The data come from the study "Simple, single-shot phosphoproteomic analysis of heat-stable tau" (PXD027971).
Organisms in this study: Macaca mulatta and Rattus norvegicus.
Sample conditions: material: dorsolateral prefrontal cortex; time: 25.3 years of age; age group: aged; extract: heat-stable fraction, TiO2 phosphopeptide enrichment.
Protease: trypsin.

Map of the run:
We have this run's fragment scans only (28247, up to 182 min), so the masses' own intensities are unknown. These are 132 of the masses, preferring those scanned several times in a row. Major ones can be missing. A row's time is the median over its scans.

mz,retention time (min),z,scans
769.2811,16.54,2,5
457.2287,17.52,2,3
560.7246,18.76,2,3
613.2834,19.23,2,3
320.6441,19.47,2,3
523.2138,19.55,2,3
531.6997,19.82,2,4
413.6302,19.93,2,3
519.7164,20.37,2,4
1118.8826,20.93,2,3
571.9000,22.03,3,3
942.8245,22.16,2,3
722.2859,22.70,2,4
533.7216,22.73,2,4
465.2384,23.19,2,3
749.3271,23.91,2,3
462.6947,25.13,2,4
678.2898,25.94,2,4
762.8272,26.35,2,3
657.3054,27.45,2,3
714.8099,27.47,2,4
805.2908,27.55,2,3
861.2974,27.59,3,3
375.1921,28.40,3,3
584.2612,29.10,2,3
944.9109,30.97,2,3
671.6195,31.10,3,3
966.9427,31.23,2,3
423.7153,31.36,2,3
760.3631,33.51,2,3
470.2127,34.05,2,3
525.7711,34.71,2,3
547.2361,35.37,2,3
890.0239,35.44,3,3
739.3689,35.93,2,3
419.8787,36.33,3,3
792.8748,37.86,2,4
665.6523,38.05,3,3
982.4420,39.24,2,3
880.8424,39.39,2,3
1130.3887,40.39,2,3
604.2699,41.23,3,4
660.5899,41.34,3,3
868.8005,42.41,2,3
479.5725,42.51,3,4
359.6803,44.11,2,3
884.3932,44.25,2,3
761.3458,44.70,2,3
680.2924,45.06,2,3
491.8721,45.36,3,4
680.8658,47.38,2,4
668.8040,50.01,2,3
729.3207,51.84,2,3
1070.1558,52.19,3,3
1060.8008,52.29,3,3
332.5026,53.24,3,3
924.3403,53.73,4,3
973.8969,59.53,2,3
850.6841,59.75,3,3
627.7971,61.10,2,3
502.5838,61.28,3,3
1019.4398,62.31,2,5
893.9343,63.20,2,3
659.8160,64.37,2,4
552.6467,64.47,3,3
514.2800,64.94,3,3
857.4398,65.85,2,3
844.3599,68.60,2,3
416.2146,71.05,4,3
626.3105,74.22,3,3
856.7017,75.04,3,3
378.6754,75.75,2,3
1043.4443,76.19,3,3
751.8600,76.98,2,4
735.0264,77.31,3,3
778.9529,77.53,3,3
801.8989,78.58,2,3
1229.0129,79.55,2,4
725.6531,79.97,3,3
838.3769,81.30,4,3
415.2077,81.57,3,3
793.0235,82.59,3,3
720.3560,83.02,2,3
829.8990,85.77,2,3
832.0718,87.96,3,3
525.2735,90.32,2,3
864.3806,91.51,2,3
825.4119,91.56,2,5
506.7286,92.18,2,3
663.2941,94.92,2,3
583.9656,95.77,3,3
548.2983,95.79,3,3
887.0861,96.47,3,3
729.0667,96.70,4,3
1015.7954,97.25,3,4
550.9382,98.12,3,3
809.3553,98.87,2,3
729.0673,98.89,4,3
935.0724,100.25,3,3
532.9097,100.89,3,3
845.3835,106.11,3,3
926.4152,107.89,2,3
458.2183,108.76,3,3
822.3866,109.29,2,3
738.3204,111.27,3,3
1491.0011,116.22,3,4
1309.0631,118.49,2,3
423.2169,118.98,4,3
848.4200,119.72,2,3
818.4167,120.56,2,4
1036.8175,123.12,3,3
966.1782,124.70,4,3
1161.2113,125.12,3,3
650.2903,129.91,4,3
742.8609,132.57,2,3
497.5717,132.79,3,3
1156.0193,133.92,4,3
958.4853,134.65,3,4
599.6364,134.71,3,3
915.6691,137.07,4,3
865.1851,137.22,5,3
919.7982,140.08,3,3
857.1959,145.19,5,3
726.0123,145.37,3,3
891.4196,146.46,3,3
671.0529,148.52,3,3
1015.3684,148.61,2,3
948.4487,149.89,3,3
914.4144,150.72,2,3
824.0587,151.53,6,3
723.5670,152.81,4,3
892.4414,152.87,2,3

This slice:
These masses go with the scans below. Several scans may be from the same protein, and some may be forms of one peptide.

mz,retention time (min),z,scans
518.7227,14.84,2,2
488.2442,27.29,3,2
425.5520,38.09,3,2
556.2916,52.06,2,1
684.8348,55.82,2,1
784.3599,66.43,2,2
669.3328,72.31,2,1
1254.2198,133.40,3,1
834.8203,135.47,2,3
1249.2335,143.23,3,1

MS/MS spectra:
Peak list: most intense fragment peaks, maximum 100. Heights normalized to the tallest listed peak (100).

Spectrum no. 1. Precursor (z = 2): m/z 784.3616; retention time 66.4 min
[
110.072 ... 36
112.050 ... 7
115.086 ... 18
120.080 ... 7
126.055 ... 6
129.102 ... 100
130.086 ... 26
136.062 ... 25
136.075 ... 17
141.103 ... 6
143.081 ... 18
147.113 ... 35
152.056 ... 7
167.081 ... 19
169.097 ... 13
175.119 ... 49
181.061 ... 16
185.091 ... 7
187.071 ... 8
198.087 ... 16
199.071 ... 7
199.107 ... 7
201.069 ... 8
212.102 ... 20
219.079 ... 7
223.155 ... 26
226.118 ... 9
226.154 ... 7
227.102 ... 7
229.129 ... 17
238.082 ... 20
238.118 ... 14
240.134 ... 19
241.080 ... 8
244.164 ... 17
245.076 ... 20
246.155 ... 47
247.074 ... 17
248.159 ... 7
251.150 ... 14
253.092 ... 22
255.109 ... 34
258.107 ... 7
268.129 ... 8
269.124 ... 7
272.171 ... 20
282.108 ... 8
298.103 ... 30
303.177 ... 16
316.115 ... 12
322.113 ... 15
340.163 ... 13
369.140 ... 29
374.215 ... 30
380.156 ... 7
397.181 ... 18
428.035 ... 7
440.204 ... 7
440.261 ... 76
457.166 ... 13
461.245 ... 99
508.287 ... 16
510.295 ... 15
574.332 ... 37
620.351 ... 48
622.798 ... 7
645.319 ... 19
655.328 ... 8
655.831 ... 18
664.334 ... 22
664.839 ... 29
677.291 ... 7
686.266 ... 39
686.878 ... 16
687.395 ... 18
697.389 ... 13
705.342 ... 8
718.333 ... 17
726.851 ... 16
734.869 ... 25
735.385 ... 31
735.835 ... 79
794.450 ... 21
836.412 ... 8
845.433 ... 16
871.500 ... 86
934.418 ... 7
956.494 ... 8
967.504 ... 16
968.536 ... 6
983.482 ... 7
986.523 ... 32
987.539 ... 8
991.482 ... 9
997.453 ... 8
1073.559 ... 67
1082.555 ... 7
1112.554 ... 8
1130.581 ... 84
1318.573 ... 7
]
Fragment annotation:
ion	m/z
y1 +R	175.119
y2 +Q	303.177
y3 +A	374.215
y4 +S	461.245
y5 +L	574.332
y8 +SPL	871.500
y9 +D	986.523
y10 +S	1073.559
y11 +G	1130.581
b2 +AA	143.081
y13-H3PO4²⁺	664.334
b3-H3PO4	212.102
b4-H3PO4	340.163
b5-H3PO4	397.181
a2	115.086
y13-H3PO4²⁺+i	664.839
Proposed peptide: AAS(ph)QGSDSPLLSAQR (confidence 99%)
Source protein: SH3 and PX domain-containing protein 2A (SH3PXD2A, F7EWT0)

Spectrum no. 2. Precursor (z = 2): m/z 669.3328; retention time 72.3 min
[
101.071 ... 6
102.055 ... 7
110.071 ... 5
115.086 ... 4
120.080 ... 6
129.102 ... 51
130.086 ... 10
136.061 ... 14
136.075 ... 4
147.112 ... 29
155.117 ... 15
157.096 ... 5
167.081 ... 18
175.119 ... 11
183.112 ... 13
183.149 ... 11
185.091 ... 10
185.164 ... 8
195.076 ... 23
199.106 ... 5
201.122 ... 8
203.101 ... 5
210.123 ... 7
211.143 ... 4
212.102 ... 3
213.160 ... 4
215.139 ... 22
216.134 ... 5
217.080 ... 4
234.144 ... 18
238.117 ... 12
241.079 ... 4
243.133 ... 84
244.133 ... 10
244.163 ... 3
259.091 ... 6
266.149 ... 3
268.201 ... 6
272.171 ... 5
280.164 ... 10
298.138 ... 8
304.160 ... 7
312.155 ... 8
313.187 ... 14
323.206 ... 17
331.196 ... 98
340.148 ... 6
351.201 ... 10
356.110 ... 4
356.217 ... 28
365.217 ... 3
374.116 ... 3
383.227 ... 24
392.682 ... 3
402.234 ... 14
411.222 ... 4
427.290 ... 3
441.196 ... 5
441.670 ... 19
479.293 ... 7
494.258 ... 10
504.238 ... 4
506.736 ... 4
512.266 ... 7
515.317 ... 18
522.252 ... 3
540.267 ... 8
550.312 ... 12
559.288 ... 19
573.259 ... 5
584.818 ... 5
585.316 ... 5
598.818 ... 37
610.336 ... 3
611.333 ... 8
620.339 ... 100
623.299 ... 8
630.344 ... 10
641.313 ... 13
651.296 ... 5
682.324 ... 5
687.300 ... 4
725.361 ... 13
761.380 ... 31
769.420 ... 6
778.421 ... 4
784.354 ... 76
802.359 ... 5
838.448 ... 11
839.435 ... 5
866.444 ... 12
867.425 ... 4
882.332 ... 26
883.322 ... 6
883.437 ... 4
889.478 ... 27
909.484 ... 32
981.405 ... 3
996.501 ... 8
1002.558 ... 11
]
Fragment annotation:
ion	m/z
y1 +K	147.112
y2 +S	234.144
y3 +P	331.196
y4 +A	402.234
y5 +L	515.317
y6 +D	630.344
y7 +M	761.380
y8 +K	889.478
y9 +I	1002.558
y10²⁺ +P	550.312
b9²⁺	504.238
y1-H2O	129.102
y1-NH3	130.086
y2-H2O	216.134
y3-H2O	313.187
y11-H3PO4²⁺	584.818
b3-H3PO4	238.117
b4-H3PO4	351.201
b5-H3PO4	479.293
b6-H3PO4	610.336
b7-H3PO4	725.361
b8-H3PO4	838.448
b9-H3PO4	909.484
prec-H3PO4²⁺	620.339
y11-H3PO4²⁺+i	585.316
Proposed peptide: AS(ph)PIKMDLAPSK (confidence 99%)
Source protein: Microtubule-associated protein (MAP4, F7BEU8)

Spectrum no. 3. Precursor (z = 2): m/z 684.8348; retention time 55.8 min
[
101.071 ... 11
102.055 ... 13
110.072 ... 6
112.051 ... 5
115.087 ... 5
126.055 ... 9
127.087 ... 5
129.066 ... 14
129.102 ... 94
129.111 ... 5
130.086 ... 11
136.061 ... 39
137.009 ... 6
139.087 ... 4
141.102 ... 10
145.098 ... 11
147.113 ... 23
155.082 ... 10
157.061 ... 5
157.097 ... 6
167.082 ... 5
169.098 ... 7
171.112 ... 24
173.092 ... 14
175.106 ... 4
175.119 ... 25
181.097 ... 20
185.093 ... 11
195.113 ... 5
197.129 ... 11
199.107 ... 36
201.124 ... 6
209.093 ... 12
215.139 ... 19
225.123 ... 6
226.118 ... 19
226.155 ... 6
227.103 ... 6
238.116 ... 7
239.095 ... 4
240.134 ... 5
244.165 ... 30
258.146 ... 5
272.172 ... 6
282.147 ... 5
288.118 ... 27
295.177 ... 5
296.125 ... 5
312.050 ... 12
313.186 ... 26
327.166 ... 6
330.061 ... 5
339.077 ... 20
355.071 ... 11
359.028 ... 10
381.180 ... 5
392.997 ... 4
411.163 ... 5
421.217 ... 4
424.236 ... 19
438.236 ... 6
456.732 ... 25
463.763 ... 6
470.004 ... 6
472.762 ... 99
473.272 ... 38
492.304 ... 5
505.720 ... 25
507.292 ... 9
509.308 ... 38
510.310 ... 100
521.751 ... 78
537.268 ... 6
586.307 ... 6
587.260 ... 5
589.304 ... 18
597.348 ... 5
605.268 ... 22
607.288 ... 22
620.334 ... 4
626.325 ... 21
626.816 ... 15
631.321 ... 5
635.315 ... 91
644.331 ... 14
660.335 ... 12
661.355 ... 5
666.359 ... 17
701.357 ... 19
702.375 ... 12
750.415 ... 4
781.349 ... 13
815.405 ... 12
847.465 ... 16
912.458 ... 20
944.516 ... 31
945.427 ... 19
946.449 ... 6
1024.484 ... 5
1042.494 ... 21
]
Fragment annotation:
ion	m/z
y1 +K	147.113
y2 +P	244.165
y3 +S(ph)	411.163
y5 +PP	605.268
y10	1042.494
y10²⁺	521.751
b2 +GA	129.066
b3 +P	226.118
b4 +T	327.166
y1-H2O	129.102
y1-NH3	130.086
y2-H2O	226.155
y3-H3PO4	313.186
y5-H3PO4	507.292
y5-H2O	587.260
y8-H3PO4	750.415
y9-H3PO4	847.465
y9-H3PO4²⁺	424.236
y10-H3PO4	944.516
y10-H2O	1024.484
y10-H3PO4²⁺	472.762
a2	101.071
int PAA	240.134
int PPAAT	438.236
Proposed peptide: GAPTPPAATPPS(ph)PK (confidence 99%)
Source protein: Nascent polypeptide associated complex subunit alpha (NACA, A0A1D5QEZ4)

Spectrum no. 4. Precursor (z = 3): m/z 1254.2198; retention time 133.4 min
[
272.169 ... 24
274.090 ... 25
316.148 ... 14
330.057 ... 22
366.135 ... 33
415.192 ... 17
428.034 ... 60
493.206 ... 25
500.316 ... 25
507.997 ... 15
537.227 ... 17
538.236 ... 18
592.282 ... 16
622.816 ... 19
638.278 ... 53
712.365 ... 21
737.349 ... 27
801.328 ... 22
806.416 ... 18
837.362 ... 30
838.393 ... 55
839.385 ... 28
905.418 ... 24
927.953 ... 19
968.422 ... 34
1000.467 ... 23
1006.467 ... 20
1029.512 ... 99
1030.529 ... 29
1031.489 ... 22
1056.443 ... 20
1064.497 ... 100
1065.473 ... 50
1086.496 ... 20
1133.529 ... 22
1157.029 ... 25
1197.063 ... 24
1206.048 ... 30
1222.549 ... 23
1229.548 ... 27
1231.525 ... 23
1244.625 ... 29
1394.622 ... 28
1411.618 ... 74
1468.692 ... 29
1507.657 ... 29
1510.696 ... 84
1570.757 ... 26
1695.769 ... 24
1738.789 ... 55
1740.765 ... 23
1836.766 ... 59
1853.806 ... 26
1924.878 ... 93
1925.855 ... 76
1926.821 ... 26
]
Fragment annotation:
ion	m/z
y5	537.227
y6 +T	638.278
y7 +V	737.349
y8 +T	838.393
y10 +PE	1064.497
y16	1836.766
b8	839.385
b9 +E	968.422
b13	1411.618
b14 +V	1510.696
b16 +GQ	1695.769
b19 +SAA	1924.878
y3-NH3	316.148
y16-H3PO4	1738.789
y17-H3PO4²⁺	905.418
int PTFM(ox)	493.206
Proposed peptide: GISEDSHLESLQDVGQSAAPTFM(ox)IS(ph)PETVTGM(ox)GEK (confidence 90%)
Source protein: Microtubule-associated protein (MAP4, F7BEU8)

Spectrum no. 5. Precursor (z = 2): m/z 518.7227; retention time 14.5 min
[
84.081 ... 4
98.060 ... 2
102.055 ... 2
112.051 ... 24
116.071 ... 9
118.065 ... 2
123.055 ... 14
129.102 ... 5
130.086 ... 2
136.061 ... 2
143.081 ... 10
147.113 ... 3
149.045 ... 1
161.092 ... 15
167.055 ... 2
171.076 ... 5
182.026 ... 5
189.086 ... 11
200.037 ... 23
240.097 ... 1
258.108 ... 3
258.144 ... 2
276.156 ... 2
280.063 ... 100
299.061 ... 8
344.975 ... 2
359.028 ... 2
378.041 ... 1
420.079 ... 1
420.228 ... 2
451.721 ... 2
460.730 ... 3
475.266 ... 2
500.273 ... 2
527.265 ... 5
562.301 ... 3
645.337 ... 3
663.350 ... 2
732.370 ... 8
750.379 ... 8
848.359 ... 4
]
Fragment annotation:
ion	m/z
y1 +K	147.113
y7	848.359
b2 +ST	189.086
y1-H2O	129.102
y1-NH3	130.086
y4-H3PO4	475.266
y5-H3PO4	562.301
y6-H3PO4	663.350
y7-H3PO4	750.379
b2-H2O	171.076
b3-H2O	258.108
a2	161.092
imm. K-NH3	84.081
Proposed peptide: STSTSS(ph)MKK (confidence 65%); alternatively STSTS(ph)SMKK (confidence 20%); alternatively STS(ph)TSSMKK (confidence 5%)
Source protein: Microtubule-associated protein (MAP4, F7BEU8)

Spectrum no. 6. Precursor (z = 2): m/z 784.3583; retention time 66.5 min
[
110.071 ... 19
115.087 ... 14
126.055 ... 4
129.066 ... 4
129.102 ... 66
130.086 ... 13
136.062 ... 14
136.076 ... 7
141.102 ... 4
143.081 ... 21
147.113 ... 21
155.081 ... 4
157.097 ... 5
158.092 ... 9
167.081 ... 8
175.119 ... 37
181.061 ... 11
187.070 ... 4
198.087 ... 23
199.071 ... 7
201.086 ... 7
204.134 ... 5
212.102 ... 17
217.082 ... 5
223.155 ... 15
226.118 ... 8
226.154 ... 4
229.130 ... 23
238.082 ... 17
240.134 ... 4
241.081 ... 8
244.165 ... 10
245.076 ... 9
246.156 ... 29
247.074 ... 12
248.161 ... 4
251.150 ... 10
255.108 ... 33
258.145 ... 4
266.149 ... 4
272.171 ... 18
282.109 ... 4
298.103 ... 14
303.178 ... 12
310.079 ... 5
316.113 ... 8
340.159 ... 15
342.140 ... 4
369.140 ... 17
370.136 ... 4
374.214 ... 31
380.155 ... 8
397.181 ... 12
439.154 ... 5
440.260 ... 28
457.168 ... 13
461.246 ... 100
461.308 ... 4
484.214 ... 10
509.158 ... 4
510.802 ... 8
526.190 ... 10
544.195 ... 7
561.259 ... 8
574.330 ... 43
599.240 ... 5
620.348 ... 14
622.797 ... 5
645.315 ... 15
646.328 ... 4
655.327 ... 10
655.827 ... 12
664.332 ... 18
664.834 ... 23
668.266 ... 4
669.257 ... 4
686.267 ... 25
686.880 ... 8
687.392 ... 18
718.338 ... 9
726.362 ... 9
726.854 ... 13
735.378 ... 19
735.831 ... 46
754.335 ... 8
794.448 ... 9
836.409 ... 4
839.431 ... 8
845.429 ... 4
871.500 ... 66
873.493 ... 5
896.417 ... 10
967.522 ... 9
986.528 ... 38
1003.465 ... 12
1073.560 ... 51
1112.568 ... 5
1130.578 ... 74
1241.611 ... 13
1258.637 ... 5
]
The same precursor as scan 1 and at about the same time. Shared peaks include scan 1's y2, y3, y4, y5, y8, y9, y10 and y11.
Fragment annotation:
ion	m/z
y1 +R	175.119
y2 +Q	303.178
y3 +A	374.214
y4 +S	461.246
y5 +L	574.330
y8 +SPL	871.500
y9 +D	986.528
y10 +S	1073.560
y11 +G	1130.578
y12 +Q	1258.637
b2 +AA	143.081
b3 +S(ph)	310.079
y1-NH3	158.092
y11-H2O	1112.568
y12-NH3	1241.611
y13-H3PO4²⁺	664.332
b3-H3PO4	212.102
b4-H3PO4	340.159
b5-H3PO4	397.181
b6-H3PO4	484.214
b7-H3PO4	599.240
b8-H3PO4	686.267
b10-H3PO4	896.417
a2	115.087
y13-H3PO4²⁺+i	664.834
Proposed peptide: AAS(ph)QGSDSPLLSAQR (confidence 99%)
Source protein: SH3 and PX domain-containing protein 2A (SH3PXD2A, F7EWT0)

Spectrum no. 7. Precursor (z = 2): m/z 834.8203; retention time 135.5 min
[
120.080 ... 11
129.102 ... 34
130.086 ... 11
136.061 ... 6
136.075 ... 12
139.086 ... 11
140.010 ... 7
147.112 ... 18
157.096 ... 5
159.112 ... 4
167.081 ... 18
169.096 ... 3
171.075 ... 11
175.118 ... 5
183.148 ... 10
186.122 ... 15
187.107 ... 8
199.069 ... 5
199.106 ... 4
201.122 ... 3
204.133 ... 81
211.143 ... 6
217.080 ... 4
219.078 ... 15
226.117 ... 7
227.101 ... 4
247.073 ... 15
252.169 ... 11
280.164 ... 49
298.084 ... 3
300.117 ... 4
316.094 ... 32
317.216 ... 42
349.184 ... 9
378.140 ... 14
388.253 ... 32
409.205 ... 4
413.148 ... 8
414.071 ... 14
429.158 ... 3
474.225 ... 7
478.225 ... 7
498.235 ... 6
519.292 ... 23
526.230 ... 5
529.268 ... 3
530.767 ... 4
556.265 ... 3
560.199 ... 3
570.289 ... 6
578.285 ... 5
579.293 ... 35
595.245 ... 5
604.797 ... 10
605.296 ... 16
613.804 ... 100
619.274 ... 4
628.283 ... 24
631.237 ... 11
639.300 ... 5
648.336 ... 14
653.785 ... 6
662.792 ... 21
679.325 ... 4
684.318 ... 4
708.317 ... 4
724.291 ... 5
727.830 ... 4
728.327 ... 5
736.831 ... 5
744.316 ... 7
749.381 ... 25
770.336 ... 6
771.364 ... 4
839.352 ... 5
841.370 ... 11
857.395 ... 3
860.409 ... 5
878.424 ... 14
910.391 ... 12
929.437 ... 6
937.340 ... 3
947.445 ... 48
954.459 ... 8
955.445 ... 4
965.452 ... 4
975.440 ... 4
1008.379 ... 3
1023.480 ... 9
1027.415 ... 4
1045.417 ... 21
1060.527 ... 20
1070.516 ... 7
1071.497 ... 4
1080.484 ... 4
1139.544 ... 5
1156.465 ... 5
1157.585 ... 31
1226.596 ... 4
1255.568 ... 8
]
Fragment annotation:
ion	m/z
y1 +K	147.112
y2 +G	204.133
y3 +L	317.216
y4 +A	388.253
y5 +M	519.292
y6 +E	648.336
y7 +T	749.381
y8 +E	878.424
y9 +S(ph)	1045.417
y11²⁺ +PL	628.283
b2 +DM	247.073
b3 +S(ph)	414.071
y1-H2O	129.102
y1-NH3	130.086
y2-H2O	186.122
y2-NH3	187.107
y8-H2O	860.409
y9-H3PO4	947.445
y9-H2O	1027.415
y9-H3PO4²⁺	474.225
y10-H3PO4	1060.527
y10-H3PO4²⁺	530.767
y11-H3PO4	1157.585
y11-H3PO4²⁺	579.293
y11-H2O²⁺	619.274
y12-H3PO4²⁺	662.792
b3-H3PO4	316.094
b4-H3PO4	413.148
b5-H3PO4	526.230
a2	219.078
int PL-CO	183.148
int PL	211.143
int S(ph)PL	378.140
Proposed peptide: DMS(ph)PLS(ph)ETEMALGK (confidence 99%)
Source protein: Microtubule-associated protein (MAP4, F7BEU8)

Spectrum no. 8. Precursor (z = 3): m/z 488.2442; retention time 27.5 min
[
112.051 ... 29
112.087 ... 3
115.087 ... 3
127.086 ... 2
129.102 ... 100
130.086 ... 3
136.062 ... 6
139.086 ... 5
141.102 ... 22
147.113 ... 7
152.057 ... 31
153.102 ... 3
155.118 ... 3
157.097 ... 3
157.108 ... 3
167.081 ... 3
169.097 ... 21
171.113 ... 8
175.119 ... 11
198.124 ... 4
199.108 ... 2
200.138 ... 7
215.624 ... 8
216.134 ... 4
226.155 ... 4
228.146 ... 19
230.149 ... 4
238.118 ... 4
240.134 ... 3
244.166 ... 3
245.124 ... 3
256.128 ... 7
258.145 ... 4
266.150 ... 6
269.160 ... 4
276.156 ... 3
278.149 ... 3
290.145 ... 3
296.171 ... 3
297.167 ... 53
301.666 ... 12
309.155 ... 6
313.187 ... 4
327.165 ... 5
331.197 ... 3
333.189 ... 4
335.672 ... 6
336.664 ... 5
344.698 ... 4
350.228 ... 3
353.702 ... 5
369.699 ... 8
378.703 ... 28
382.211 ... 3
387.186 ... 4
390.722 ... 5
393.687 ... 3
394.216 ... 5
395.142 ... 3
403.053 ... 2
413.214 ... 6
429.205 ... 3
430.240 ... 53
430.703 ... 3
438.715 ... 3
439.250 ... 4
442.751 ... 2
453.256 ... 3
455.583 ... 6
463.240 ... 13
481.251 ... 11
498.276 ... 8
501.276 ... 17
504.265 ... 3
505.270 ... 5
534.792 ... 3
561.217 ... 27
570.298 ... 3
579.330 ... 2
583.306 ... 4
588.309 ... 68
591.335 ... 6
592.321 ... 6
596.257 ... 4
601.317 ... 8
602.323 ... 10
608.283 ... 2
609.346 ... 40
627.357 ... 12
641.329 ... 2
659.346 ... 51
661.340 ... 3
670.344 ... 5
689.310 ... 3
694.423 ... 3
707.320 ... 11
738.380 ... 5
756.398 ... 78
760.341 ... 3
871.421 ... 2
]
Fragment annotation:
ion	m/z
y1 +R	175.119
y3 +AS	333.189
y4 +P	430.240
y4²⁺	215.624
y5 +A	501.276
y6 +S	588.309
y7 +A	659.346
y8 +P	756.398
y8²⁺	378.703
y9²⁺ +K	442.751
y11²⁺ +PS	534.792
b2 +RA	228.146
b3 +S(ph)	395.142
b6 +PSK	707.320
y1-H2O	157.108
y2-NH3	245.124
y4-NH3	413.214
y6-H2O	570.298
y7-H2O	641.329
y8-H2O²⁺	369.699
b3-H3PO4	297.167
b4-H3PO4	394.216
b5-H3PO4	481.251
b5-H2O	561.217
b6-H3PO4	609.346
b6-H2O	689.310
b7-H3PO4²⁺	353.702
b7-H2O²⁺	393.687
b8-H2O²⁺	429.205
prec-H3PO4³⁺	455.583
int PA-CO	141.102
int PA	169.097
int SK-H2O	198.124
int SK	216.134
int KP	226.155
int PAS-H2O	238.118
int APA	240.134
int PAS	256.128
int PSK	313.187
int PASA	327.165
imm. R-NH3	112.087
Proposed peptide: RAS(ph)PSKPASAPASR (confidence 99%)
Source protein: Microtubule-associated protein (MAP4, F7BEU8)

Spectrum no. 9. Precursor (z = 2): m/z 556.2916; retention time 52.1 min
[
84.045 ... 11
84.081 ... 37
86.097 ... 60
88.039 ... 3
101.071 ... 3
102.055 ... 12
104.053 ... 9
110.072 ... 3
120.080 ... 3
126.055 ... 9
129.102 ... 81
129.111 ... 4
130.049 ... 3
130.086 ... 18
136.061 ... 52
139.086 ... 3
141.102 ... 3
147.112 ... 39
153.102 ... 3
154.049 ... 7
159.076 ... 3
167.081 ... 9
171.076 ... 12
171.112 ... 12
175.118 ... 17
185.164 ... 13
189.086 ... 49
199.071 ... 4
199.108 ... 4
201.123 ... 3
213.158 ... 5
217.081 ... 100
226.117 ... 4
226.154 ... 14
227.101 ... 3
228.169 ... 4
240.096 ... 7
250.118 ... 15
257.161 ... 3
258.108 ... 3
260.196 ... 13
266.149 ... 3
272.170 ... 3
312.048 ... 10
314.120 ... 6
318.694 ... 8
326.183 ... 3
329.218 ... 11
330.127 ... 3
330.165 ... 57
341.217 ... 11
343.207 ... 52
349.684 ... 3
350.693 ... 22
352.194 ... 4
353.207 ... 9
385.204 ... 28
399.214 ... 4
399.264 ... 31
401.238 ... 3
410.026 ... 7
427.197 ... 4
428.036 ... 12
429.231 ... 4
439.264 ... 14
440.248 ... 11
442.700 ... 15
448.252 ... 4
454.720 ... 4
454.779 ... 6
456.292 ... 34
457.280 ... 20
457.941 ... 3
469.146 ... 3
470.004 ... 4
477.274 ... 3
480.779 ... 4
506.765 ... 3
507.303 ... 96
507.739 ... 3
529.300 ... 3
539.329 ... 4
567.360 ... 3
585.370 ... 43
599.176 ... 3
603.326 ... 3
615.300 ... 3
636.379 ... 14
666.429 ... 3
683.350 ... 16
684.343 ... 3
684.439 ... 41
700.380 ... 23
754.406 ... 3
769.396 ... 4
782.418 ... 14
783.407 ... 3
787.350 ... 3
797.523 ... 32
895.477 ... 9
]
Fragment annotation:
ion	m/z
y1 +K	147.112
y2 +L	260.196
y3 +S(ph)	427.197
y5 +KQ	683.350
y6 +V	782.418
y7²⁺ +L	448.252
b2 +SE	217.081
b3 +L	330.165
b4 +V	429.231
y1-H2O	129.102
y1-NH3	130.086
y3-H3PO4	329.218
y4-H3PO4	457.280
y5-H3PO4	585.370
y6-H3PO4	684.439
y7-H3PO4	797.523
y7-H3PO4²⁺	399.264
b2-H2O	199.071
b7-H3PO4	754.406
a2	189.086
a4	401.238
prec-H3PO4²⁺	507.303
int LV-CO	185.164
int LV	213.158
int VK	228.169
int KQ	257.161
imm. E-H2O	84.045
imm. K-NH3	84.081
imm. L/I	86.097
imm. Q	101.071
imm. E	102.055
Proposed peptide: SELVKQS(ph)LK (confidence 99%)
Source protein: Succinate dehydrogenase assembly factor 4, mitochondrial (SDHAF4, F7F317)

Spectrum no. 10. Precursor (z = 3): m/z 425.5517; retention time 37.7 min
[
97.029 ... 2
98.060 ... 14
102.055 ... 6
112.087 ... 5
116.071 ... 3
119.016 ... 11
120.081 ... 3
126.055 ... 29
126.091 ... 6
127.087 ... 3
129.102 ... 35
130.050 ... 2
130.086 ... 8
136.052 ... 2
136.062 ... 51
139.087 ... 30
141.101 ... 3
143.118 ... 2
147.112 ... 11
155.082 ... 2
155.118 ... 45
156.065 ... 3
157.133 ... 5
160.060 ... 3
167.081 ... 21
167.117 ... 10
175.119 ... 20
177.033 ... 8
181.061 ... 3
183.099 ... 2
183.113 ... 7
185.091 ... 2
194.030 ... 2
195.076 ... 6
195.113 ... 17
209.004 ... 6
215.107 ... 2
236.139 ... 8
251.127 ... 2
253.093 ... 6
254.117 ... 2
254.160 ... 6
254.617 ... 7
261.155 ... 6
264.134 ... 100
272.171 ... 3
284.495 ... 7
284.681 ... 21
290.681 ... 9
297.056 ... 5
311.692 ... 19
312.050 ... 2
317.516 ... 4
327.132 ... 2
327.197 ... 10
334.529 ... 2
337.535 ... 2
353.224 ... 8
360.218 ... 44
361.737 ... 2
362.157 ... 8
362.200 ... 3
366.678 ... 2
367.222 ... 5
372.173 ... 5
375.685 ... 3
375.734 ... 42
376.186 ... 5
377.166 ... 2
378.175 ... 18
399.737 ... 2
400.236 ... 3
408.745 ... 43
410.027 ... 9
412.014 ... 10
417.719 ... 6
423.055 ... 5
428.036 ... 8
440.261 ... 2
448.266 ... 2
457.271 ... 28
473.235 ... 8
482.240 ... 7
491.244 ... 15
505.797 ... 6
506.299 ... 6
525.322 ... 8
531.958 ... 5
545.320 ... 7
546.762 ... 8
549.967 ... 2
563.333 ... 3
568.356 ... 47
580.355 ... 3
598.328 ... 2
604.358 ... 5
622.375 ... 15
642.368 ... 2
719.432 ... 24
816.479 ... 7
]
Fragment annotation:
ion	m/z
y1 +R	175.119
y4 +PPR	525.322
y5 +P	622.375
y5²⁺	311.692
y6 +P	719.432
y6²⁺	360.218
y7 +P	816.479
y7²⁺	408.745
y8²⁺ +P	457.271
y9²⁺ +P	505.797
y9³⁺	337.535
y7-NH3²⁺	400.236
b2-H3PO4	167.081
b3-H3PO4	264.134
int PPPR	448.266
int PPPPR	545.320
int PPPPPR	642.368
imm. R-NH3	112.087
y9²⁺+i	506.299
Proposed peptide: S(ph)PPPPPPPPRR (confidence 99%)
Source protein: Sickle tail protein homolog isoform 3 (KIAA1217, I0FTG0)

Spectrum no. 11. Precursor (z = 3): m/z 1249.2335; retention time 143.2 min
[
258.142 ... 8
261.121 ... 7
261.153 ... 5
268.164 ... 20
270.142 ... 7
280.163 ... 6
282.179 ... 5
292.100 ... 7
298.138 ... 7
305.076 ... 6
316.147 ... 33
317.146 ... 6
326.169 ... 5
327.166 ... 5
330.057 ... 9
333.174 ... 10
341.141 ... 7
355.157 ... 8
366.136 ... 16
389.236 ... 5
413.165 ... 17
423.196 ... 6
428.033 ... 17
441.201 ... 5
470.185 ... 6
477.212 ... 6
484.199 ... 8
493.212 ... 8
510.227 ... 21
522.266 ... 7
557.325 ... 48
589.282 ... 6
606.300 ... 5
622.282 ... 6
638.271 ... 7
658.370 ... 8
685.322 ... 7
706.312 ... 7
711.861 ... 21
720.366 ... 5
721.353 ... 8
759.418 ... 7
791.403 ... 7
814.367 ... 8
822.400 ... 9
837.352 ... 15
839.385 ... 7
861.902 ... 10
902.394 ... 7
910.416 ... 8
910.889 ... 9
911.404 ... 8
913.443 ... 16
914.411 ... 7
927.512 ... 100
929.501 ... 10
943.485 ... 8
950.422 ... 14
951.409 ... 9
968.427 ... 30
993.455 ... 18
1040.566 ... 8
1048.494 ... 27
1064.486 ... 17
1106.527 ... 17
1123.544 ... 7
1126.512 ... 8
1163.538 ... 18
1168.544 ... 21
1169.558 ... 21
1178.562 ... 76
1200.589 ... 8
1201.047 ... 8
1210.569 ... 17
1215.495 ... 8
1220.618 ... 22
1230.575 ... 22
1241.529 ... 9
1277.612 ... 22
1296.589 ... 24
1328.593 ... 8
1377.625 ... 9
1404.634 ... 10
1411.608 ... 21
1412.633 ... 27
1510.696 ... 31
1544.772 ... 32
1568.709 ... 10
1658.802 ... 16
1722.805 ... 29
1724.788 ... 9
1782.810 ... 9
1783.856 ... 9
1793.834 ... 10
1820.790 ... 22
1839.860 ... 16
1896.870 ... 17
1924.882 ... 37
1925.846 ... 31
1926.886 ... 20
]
Fragment annotation:
ion	m/z
y3 +GEK	333.174
y5²⁺ +GM	261.121
y6 +T	622.282
y7 +V	721.353
y8 +T	822.400
y10 +PE	1048.494
y11 +S(ph)	1215.495
y12 +I	1328.593
y16	1820.790
y16²⁺	910.889
b3 +GIS	258.142
b8	839.385
b9 +E	968.427
b11 +SL	1168.544
b12 +Q	1296.589
b13 +D	1411.608
b13²⁺	706.312
b14 +V	1510.696
b17 +GQS	1782.810
b19 +AA	1924.882
y3-NH3	316.147
y13-H3PO4	1377.625
y16-H3PO4	1722.805
y16-H3PO4²⁺	861.902
y17-H3PO4	1793.834
y27-H3PO4²⁺	1404.634
b5-H2O	484.199
b9-H2O	950.422
b22-H2O²⁺	1126.512
int APT	270.142
int SAAP	327.166
int PTFM(ox)	493.212
Proposed peptide: GISEDSHLESLQDVGQSAAPTFM(ox)IS(ph)PETVTGMGEK picked at isotope +1 (confidence 95%)
Source protein: Microtubule-associated protein (MAP4, F7BEU8)

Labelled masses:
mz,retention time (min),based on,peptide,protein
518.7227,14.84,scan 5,STSTSS(ph)MKK (site uncertain),MAP4
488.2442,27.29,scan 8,RAS(ph)PSKPASAPASR,MAP4
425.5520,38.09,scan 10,S(ph)PPPPPPPPRR,Sickle tail protein homolog isoform 3 (I0FTG0)
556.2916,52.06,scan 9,SELVKQS(ph)LK,SDHAF4
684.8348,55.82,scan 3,GAPTPPAATPPS(ph)PK,NACA
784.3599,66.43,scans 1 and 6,AAS(ph)QGSDSPLLSAQR,SH3PXD2A
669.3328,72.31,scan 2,AS(ph)PIKMDLAPSK,MAP4
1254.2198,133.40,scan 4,GISEDSHLESLQDVGQSAAPTFM(ox)IS(ph)PETVTGM(ox)GEK,MAP4
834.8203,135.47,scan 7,DMS(ph)PLS(ph)ETEMALGK,MAP4
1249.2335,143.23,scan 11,GISEDSHLESLQDVGQSAAPTFM(ox)IS(ph)PETVTGMGEK picked at isotope +1,MAP4

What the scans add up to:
- Scans 2, 4, 5, 7, 8 and 11: 5 peptides of Microtubule-associated protein (MAP4, F7BEU8). These scans cover residues 366-377, 488-501, 583-617, 1913-1926 and 1991-1999 of its 2279 residues.